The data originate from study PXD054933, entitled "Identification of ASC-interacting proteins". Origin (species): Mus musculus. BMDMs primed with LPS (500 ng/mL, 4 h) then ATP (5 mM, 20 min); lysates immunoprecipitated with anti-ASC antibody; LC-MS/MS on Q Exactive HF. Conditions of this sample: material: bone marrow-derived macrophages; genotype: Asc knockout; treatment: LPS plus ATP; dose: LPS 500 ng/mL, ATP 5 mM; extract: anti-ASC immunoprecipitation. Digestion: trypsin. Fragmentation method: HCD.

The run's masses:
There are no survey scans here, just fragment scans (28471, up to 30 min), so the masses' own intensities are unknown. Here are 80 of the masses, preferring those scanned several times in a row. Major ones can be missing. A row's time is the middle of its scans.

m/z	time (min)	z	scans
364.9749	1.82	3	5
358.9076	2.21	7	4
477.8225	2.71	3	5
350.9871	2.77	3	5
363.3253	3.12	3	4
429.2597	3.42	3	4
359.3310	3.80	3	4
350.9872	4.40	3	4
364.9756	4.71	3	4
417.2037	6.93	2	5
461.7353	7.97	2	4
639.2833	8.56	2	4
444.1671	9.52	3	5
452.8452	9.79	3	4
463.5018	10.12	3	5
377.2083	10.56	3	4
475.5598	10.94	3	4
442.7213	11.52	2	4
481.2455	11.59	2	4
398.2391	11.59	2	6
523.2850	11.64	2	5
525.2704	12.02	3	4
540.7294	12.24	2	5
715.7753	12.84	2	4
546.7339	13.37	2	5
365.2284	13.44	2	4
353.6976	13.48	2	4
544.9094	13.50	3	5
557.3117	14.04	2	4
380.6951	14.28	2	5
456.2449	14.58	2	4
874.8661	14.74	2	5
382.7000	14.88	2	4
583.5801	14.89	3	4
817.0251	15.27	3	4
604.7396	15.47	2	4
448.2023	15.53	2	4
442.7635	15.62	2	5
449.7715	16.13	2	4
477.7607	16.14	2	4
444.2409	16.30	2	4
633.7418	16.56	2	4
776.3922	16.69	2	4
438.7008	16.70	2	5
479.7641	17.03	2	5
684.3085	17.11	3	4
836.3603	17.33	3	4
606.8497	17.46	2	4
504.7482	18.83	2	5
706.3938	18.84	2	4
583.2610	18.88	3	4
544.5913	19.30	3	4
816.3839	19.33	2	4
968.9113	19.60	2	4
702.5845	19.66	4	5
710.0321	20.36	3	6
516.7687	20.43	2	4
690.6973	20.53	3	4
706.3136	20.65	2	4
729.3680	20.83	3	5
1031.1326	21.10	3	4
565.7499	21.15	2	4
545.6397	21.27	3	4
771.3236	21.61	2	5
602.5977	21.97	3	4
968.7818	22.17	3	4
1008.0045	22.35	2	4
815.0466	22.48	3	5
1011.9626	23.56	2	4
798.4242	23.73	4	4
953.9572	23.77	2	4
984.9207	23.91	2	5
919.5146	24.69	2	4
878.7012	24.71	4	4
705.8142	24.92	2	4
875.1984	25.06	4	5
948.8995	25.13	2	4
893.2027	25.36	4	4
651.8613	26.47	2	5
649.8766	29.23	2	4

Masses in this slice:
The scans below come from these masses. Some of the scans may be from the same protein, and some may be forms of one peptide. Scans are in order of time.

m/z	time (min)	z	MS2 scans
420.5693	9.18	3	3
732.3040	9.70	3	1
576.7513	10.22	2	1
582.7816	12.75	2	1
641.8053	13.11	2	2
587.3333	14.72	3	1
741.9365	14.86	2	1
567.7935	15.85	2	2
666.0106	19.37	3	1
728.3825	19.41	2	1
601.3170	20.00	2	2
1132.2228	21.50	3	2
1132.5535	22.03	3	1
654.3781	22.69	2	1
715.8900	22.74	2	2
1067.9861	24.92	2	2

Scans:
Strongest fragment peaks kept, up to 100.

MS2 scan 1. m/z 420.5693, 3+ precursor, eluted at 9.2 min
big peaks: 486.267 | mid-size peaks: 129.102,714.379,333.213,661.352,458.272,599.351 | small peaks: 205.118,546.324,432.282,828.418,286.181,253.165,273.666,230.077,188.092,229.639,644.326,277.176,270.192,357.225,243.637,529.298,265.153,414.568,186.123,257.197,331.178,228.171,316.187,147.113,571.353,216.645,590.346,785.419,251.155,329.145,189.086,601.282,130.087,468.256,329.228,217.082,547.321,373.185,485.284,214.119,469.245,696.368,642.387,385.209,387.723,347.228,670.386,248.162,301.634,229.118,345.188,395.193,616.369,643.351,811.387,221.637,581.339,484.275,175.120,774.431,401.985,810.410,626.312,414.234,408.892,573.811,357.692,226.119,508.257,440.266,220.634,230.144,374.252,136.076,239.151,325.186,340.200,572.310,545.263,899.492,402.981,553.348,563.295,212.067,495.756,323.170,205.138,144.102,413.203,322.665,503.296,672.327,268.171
Fragment annotation:
b4+	486.267
y1-H2O+	129.102
y5+	661.352
a4+	458.272
b5+	599.351
y5-NH3+	644.326
b3+	357.225
b4++	243.637
precursor-H2O+++	414.568
y5++	331.178
y1+	147.113
a5+	571.353
y1-NH3+	130.087
b4-H2O+	468.256
a3+	329.228
int(SRE)	373.185
b4-NH3+	469.245
y6++	387.723
b5-H2O+	581.339
y6+	774.431
y9++	573.811
b3-NH3+	340.200
y5-NH3++	322.665
What it could be: {"LSRELQEKEK": 0.75, "LRSELQEKEK": 0.25}
These differ by one swap of neighbours.

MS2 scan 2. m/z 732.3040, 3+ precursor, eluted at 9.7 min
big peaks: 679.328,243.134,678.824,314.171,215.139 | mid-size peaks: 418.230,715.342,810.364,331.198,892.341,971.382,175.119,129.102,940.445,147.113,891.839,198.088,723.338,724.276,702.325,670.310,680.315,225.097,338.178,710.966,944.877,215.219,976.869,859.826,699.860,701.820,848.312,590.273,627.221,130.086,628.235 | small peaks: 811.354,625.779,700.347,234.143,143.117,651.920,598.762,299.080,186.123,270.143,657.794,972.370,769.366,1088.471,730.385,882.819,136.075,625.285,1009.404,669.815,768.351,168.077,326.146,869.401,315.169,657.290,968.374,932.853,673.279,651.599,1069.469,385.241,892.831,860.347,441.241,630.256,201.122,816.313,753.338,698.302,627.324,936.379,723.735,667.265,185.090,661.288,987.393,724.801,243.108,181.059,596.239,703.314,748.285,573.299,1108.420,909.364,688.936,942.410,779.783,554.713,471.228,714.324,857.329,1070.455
Fragment annotation:
b2+	243.134
b3+	314.171
a2+	215.139
y4+	418.230
y8+	810.364
y3+	331.198
y16++ M+1	892.341
y9+	971.382
y1-H2O+	129.102
b9+	940.445
y1+	147.113
y16++	891.839
precursor-CH4SO+++	710.966
y15++	848.312
y6+	590.273
y1-NH3+	130.086
y11++	628.235
y2+	234.143
b18-H2O++	972.370
y16-H2O++	882.819
immonium Y	136.075
int(SHT)	326.146
y18-NH3++	968.374
b17++	932.853
y18+++	651.599
b10-H2O+	1069.469
y7+	753.338
y11-CH4SO++	596.239
y10+	1108.420
y14++	779.783
y10++	554.713
What it could be: {"LEAVSHTSDM[+15.9949]HC[+58.0055]GYGDSPSK": 0.90}

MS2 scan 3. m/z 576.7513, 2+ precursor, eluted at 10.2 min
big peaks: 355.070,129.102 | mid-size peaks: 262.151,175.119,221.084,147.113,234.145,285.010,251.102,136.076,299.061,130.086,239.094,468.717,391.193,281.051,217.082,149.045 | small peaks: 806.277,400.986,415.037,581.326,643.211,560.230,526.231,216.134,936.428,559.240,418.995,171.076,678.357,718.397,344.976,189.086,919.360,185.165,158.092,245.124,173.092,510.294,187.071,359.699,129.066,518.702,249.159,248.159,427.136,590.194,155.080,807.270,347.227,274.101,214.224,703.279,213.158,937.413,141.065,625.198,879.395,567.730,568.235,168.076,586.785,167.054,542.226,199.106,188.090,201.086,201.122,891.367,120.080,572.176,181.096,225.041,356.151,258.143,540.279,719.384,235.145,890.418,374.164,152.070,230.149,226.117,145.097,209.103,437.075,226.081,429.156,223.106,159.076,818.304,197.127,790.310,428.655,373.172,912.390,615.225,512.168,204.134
Fragment annotation:
y1-H2O+	129.102
y1+	147.113
y2+	234.145
immonium Y	136.076
y1-NH3+	130.086
y8++	468.717
b2+	217.082
b7+	806.277
y5+	581.326
b6+	643.211
y9++	526.231
y2-H2O+	216.134
y8+	936.428
y6+	718.397
a2+	189.086
b8+	919.360
y4+	510.294
y6++	359.699
int(GC[+58.0055]HA)	427.136
y3+	347.227
b3+	274.101
b6-H2O+	625.198
y7+	879.395
precursor-NH3++	568.235
a8+	891.367
b5+	572.176
What it could be: {"TDGC[+58.0055]HAYLSK": 0.90}

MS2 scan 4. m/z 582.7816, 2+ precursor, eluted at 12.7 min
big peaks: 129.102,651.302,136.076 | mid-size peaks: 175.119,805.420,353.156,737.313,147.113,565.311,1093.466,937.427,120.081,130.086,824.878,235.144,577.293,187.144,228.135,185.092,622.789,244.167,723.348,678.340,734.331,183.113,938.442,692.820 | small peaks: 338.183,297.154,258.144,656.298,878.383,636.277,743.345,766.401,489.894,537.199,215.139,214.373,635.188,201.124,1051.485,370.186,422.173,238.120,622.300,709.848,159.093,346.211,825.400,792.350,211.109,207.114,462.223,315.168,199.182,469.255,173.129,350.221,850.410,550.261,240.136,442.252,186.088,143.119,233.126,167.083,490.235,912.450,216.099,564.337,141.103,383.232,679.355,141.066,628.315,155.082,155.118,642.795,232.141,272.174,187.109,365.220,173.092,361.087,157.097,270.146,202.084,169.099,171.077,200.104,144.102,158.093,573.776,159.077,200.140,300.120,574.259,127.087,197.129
Fragment annotation:
y1-H2O+	129.102
y6+	737.313
y1+	147.113
y8+	937.427
y1-NH3+	130.086
b2+	228.135
b3-H2O+	297.154
y5+	636.277
y4+	537.199
y9+	1051.485
y3+	422.173
b2-NH3+	211.109
b3+	315.168
y7+	850.410
precursor-H2O++	573.776
a2+	200.140
precursor-NH3++	574.259
What it could be: {"INSITVDNC[+58.0055]K": 0.90}

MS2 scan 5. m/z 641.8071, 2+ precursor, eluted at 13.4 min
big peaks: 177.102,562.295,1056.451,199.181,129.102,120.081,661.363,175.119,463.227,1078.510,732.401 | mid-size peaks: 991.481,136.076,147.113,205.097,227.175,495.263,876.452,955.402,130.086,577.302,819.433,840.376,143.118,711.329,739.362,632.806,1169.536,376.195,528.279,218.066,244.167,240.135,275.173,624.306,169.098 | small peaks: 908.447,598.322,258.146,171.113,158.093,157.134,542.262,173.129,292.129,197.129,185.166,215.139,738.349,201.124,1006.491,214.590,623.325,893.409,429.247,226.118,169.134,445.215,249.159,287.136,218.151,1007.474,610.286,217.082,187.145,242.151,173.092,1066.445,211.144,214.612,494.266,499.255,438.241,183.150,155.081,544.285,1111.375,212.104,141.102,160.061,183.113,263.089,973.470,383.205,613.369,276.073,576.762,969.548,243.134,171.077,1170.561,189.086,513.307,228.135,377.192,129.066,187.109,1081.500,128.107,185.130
Fragment annotation: none
What it could be: no confident match

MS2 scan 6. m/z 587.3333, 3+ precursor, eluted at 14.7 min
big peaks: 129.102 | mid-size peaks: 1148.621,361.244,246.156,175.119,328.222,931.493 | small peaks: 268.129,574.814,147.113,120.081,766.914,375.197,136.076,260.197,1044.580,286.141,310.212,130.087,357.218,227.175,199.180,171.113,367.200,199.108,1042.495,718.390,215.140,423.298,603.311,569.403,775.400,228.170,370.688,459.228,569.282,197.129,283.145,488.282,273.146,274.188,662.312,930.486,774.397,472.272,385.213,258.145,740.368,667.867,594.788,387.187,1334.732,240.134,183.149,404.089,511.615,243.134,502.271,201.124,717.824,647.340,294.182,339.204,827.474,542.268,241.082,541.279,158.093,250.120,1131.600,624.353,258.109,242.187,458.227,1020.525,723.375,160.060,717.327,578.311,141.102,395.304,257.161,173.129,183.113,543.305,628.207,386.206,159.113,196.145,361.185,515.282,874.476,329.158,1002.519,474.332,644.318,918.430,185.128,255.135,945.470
Fragment annotation: none
What it could be: unassigned

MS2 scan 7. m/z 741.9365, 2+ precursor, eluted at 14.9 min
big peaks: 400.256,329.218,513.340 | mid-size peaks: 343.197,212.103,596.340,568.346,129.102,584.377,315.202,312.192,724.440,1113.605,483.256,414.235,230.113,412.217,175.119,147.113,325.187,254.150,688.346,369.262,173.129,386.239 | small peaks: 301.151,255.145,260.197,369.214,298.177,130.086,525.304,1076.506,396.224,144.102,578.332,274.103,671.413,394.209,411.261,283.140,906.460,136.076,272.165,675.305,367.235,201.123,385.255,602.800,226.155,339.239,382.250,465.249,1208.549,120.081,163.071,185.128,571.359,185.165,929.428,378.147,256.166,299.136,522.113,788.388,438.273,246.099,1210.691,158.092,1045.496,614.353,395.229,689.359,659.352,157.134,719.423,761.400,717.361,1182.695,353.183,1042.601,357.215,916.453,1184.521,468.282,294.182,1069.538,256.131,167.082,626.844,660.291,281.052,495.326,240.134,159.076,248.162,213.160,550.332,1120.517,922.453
Fragment annotation: none
What it could be: unknown

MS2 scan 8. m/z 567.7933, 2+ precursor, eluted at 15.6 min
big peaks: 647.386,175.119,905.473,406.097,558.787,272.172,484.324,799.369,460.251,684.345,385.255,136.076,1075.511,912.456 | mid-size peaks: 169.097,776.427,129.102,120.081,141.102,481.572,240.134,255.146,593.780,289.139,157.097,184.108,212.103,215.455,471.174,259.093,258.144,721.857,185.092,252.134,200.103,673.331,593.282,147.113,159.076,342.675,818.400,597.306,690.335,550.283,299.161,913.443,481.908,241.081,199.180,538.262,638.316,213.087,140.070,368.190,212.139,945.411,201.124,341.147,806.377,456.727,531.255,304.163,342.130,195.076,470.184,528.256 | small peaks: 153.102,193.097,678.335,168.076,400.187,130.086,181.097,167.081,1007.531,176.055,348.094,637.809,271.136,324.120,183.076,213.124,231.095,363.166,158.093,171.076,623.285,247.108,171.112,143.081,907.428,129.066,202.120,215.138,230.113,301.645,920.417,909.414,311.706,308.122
Fragment annotation:
y5+	647.386
y1+	175.119
y7+	905.473
precursor-H2O++	558.787
y2+	272.172
y4+	484.324
y3+	385.255
immonium Y	136.076
y6+	776.427
y2-NH3+	255.146
b2-H2O+	212.103
b4-NH3+	471.174
b2-NH3+	213.087
b3-H2O+	341.147
b3-NH3+	342.130
b4-H2O+	470.184
y1-NH3+	158.093
a2+	202.120
b2+	230.113
What it could be: {"QTEEYVLPR": 0.99}

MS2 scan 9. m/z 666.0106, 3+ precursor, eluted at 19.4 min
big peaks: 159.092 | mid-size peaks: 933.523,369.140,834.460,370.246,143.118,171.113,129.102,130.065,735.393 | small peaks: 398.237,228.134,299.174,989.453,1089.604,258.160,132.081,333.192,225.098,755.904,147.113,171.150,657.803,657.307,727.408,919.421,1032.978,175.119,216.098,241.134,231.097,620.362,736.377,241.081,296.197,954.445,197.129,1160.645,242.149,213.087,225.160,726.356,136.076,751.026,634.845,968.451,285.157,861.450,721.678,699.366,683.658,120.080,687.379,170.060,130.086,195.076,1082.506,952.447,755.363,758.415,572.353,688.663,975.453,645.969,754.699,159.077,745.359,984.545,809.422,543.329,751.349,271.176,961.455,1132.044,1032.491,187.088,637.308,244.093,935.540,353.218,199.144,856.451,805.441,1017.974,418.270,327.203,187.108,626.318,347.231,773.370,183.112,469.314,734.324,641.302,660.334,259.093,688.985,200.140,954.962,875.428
Fragment annotation:
immonium W	159.092
b3-H2O+	369.140
y1-H2O+	129.102
y2+	333.192
y12++	755.904
y1+	147.113
y6+	727.408
a2+	231.097
b2-H2O+	241.081
y10++	634.845
y11++	699.366
immonium F	120.080
y1-NH3+	130.086
y8+	984.545
y4+	543.329
y7+	856.451
y13++	805.441
y10-NH3++	626.318
precursor-NH3+++	660.334
b2+	259.093
What it could be: {"EEQVLEHFKEPSPIWK": 0.99}
Likely interfering peptide: GLAGVVVDTTAISK, 2+, precursor 665.88. Ions: b2+ 171.113, b3+ 242.149, b4+ 299.174, y3+ 347.231, b5+ 398.237, y6+ 620.362, y7+ 735.393, y8+ 834.460, y9+ 933.523, y12+ 1160.645

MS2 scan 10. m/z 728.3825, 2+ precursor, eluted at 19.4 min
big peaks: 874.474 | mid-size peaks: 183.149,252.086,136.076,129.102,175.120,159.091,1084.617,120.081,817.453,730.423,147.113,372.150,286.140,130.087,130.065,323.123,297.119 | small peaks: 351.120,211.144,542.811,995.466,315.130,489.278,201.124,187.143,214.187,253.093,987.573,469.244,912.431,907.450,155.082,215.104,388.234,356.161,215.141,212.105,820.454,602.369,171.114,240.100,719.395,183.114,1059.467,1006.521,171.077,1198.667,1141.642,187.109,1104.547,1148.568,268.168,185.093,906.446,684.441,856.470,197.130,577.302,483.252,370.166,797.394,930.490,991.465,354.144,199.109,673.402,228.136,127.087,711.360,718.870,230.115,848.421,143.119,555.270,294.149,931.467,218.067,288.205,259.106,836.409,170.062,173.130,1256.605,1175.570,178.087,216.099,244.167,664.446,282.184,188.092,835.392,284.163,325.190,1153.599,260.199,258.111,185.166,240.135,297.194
Fragment annotation:
y10+	874.474
y1+	175.120
y12+	1084.617
y9+	817.453
y8+	730.423
b5+	372.150
b4-H2O+	297.119
y12++	542.811
b4+	315.130
y5+	489.278
y11+	987.573
y4+	388.234
int(GGP)	212.105
y6+	602.369
b3-H2O+	240.100
b2+	171.077
y14+	1198.667
y13+	1141.642
int(GPI)	268.168
y10-H2O+	856.470
b5-H2O+	354.144
y7+	673.402
a3+	230.115
int(GSGG)	259.106
int(SGA)	216.099
int(GGPI)	325.190
b3+	258.111
What it could be: {"[Acetyl]-AGSGGPIGSGALTGGVR": 0.99}

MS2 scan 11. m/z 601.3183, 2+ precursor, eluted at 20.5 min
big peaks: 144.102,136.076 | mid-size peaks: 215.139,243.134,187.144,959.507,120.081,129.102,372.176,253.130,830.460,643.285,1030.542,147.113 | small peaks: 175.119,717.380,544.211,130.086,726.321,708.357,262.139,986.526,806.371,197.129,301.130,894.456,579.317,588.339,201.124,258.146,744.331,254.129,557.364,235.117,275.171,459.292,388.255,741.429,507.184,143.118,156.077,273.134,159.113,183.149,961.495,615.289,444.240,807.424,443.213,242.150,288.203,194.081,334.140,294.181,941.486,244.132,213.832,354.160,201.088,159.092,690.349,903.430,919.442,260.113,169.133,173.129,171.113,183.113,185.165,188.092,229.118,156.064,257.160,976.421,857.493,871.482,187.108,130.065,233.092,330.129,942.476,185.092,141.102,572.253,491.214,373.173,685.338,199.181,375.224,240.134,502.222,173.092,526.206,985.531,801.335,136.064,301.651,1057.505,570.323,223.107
Fragment annotation:
a2+	215.139
b2+	243.134
y8+	959.507
y1-H2O+	129.102
b3+	372.176
y7+	830.460
y1+	147.113
y6+	717.380
y1-NH3+	130.086
y5+	588.339
y2-NH3+	258.146
y2+	275.171
y4+	459.292
y3+	388.255
int(LEEA)	443.213
y8-H2O+	941.486
y2-H2O+	257.160
int(EEA)	330.129
y8-NH3+	942.476
y5-H2O+	570.323
What it could be: {"LT[Formyl]ELEEALQK": 0.45, "[Formyl]-LTELEEALQK": 0.40}
The peaks do not settle the modification site.

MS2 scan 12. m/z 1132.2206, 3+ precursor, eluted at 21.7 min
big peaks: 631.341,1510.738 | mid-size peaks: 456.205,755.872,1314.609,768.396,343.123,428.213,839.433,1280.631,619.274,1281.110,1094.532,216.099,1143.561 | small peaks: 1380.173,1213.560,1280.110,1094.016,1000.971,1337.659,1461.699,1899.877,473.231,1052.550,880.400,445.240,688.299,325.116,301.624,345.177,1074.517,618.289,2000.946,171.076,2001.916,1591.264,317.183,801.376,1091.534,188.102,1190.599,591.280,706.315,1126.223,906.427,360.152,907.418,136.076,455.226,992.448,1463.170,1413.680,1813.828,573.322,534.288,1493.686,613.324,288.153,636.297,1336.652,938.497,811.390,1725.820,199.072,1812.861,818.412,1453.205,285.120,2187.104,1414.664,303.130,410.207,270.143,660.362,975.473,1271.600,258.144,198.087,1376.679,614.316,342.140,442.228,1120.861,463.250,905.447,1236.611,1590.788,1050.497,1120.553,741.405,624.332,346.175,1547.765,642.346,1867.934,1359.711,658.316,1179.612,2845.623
Fragment annotation:
y6+	631.341
y14+	1510.738
b5-NH3+	456.205
y14++	755.872
y12+	1314.609
y7+	768.396
b4-NH3+	343.123
y8+	839.433
b6-NH3+	619.274
b2+	216.099
y22++	1143.561
y27++	1380.173
y11+	1213.560
y25++	1280.110
y21++	1094.016
y19++	1000.971
y28++	1461.699
y18+	1899.877
b5+	473.231
y10+	1052.550
y4-H2O+	445.240
y3-NH3+	345.177
b6-H2O+	618.289
y19+	2000.946
b11-H2O+	1091.534
a2+	188.102
b12-H2O+	1190.599
b7-NH3+	706.315
precursor-H2O+++	1126.223
b9-NH3+	906.427
b4+	360.152
immonium Y	136.076
b5-H2O+	455.226
y19-NH3++	992.448
y13+	1413.680
y5+	534.288
y14-NH3+	1493.686
y6-H2O+	613.324
int(SLS)	288.153
b6+	636.297
y26++	1336.652
y9+	938.497
y15-NH3++	811.390
y16+	1725.820
b2-NH3+	199.072
y17+	1812.861
b8-H2O+	818.412
y28-NH3++	1453.205
b3-H2O+	285.120
b3+	303.130
int(PAT)	270.143
y25-NH3++	1271.600
int(SGL)	258.144
b2-H2O+	198.087
b14-H2O+	1376.679
y6-NH3+	614.316
b4-H2O+	342.140
y4+	463.250
b9-H2O+	905.447
y24++	1236.611
y20++	1050.497
What it could be: {"QSSGLYSLSSVVSVTSSSQPVTC[+58.0055]NVAHPATNTK": 0.90}

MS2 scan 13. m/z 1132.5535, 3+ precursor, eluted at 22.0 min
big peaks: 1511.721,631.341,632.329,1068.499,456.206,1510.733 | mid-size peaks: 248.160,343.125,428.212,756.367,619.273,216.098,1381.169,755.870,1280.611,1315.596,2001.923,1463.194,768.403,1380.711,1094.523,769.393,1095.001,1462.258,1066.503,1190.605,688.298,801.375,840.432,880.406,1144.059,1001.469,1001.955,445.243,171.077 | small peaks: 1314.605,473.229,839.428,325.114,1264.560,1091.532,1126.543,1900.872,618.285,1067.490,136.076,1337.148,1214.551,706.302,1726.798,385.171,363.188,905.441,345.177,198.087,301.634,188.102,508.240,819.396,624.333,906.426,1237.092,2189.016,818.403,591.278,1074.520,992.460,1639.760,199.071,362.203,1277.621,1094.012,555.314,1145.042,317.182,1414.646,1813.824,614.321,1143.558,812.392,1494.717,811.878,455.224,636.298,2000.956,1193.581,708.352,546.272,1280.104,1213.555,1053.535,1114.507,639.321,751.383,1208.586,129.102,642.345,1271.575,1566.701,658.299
Relative to scan 12, this peptide measures about 1.00 Da heavier. The peaks in common include scan 12's b2+, b5+, b6+, y6+, y7+ and y8+. Moved by the same mass, divided by the ion's charge: scan 12's y10+ to 1053.535, y11+ to 1214.551, y12+ to 1315.596, y14+ to 1511.721, y14++ to 756.367.
Fragment annotation:
y14+	1511.721
y6+	631.341
b5-NH3+	456.206
y2+	248.160
b4-NH3+	343.125
y14++	756.367
b6-NH3+	619.273
b2+	216.098
y25++	1280.611
y12+	1315.596
y19+	2001.923
y7+	768.403
y21++	1094.523
b12-H2O+	1190.605
y22++	1144.059
y19++	1001.469
y4-H2O+	445.243
b5+	473.229
y8+	839.428
b11-H2O+	1091.532
precursor-H2O+++	1126.543
y18+	1900.872
b6-H2O+	618.285
immonium Y	136.076
y26++	1337.148
y11+	1214.551
b7-NH3+	706.302
y16+	1726.798
b9-H2O+	905.441
y3-NH3+	345.177
b2-H2O+	198.087
a2+	188.102
b8-NH3+	819.396
b9-NH3+	906.426
y24++	1237.092
b8-H2O+	818.403
b10-H2O+	992.460
y15+	1639.760
b2-NH3+	199.071
y3+	362.203
b13-H2O+	1277.621
y13+	1414.646
y17+	1813.824
y6-NH3+	614.321
y14-NH3+	1494.717
y15-NH3++	811.878
b5-H2O+	455.224
b6+	636.298
y23++	1193.581
y10+	1053.535
y7-NH3+	751.383
y1-H2O+	129.102
y12++	658.299
What it could be: {"QSSGLYSLSSVVSVTSSSQPVTC[+58.0055]N[+0.9840]VAHPATNTK": 0.60, "QSSGLYSLSSVVSVTSSSQPVTC[+58.0055]NVAHPATN[+0.9840]TK": 0.20}
The peaks do not settle the modification site.

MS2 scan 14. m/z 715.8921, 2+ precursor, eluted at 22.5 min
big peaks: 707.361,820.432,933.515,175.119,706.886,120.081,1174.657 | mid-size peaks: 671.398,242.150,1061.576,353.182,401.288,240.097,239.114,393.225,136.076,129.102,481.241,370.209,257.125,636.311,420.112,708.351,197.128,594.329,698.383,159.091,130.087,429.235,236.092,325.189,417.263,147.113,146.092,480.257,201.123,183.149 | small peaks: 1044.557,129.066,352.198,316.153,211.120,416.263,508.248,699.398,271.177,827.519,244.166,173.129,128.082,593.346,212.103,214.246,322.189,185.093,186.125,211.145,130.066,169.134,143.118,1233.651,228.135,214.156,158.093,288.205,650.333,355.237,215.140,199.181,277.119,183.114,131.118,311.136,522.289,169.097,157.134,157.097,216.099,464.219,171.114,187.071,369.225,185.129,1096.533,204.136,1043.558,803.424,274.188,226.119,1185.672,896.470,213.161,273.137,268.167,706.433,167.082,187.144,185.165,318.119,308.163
Fragment annotation:
y7+	820.432
y8+	933.515
y1+	175.119
precursor-H2O++	706.886
immonium F	120.081
y10+	1174.657
int(QL)	242.150
y9+	1061.576
b3-NH3+	353.182
b2-NH3+	240.097
b2-H2O+	239.114
y3+	393.225
b4-NH3+	481.241
b3+	370.209
b2+	257.125
y5+	636.311
b5-NH3+	594.329
b4-H2O+	480.257
y9-NH3+	1044.557
b3-H2O+	352.198
y4+	508.248
b5-H2O+	593.346
y2+	322.189
int(QL-CO)	214.156
y1-NH3+	158.093
int(LQL)	355.237
y9-H2O++	522.289
int(LA-CO)	157.134
int(DA)	187.071
int(LA)	185.129
y9-H2O+	1043.558
What it could be: {"QQLQLLAQDAFR": 0.99}

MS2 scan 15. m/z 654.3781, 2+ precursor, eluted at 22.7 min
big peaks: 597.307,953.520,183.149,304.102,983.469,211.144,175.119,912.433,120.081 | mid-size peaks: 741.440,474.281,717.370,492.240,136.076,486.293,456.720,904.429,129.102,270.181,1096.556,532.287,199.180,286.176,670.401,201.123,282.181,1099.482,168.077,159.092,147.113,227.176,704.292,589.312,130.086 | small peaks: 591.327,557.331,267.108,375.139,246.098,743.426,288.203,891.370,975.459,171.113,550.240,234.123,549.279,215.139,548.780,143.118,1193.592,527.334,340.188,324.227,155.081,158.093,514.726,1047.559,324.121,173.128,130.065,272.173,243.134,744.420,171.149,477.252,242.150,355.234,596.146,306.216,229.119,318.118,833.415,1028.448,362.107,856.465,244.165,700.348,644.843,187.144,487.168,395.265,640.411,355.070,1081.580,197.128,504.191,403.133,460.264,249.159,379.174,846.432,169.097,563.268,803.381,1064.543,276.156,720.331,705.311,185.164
Fragment annotation:
y8+	953.520
y1+	175.119
y6+	741.440
y9-H2O++	532.287
a2+	199.180
y5+	670.401
immonium W	159.092
b2+	227.176
y1-NH3+	158.093
b3+	355.234
y7+	856.465
y9+	1081.580
y3+	460.264
y9-NH3+	1064.543
What it could be: {"ILQPDAPLWVR": 0.99}

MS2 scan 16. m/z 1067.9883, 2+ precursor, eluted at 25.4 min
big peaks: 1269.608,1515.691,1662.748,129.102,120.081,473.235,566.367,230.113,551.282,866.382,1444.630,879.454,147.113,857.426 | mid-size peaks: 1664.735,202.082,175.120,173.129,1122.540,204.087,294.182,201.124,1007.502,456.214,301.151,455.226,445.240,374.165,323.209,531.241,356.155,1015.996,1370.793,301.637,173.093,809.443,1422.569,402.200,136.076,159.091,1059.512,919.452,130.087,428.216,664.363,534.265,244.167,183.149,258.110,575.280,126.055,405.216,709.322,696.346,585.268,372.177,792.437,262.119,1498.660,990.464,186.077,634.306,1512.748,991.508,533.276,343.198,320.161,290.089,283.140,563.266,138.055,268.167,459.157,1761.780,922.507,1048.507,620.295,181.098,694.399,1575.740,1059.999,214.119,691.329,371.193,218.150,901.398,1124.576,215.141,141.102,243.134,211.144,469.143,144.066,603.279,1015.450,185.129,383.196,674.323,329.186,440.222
Fragment annotation: none
What it could be: none found

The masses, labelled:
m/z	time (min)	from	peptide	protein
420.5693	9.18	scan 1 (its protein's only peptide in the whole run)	LSRELQEKEK (uncertain)	Pde4dip, if the peptide is right (rests on one peptide)
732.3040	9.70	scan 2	LEAVSHTSDM[+15.9949]HC[+58.0055]GYGDSPSK	Cap1
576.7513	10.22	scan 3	TDGC[+58.0055]HAYLSK	Cap1
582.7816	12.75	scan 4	INSITVDNC[+58.0055]K	Cap1
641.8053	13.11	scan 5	unknown	-
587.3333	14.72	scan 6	unknown	-
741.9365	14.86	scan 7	unknown	-
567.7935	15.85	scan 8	QTEEYVLPR	Nadsyn1
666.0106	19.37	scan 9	EEQVLEHFKEPSPIWK	Nadsyn1
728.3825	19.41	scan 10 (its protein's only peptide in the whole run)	[Acetyl]-AGSGGPIGSGALTGGVR	Lztr1 (rests on one peptide)
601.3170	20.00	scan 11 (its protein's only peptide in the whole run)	LT[Formyl]ELEEALQK (site uncertain)	Krt5 (or a close relative), a contaminant (rests on one peptide)
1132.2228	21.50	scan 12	QSSGLYSLSSVVSVTSSSQPVTC[+58.0055]NVAHPATNTK	-
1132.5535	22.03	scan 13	QSSGLYSLSSVVSVTSSSQPVTC[+58.0055]N[+0.9840]VAHPATNTK (uncertain)	-
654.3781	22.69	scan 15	ILQPDAPLWVR	Wdr81
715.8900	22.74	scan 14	QQLQLLAQDAFR	Daxx
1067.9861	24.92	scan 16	unknown	-

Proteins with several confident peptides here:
- Scans 2, 3 and 4: 3 peptides of Adenylyl cyclase-associated protein 1 (Cap1, P40124). These scans cover residues 18-37, 366-375 and 412-421 of its 474 residues.
- Scans 8 and 9: 2 peptides of Glutamine-dependent NAD(+) synthetase (Nadsyn1, Q711T7). These scans cover residues 137-145 and 703-718 of its 725 residues.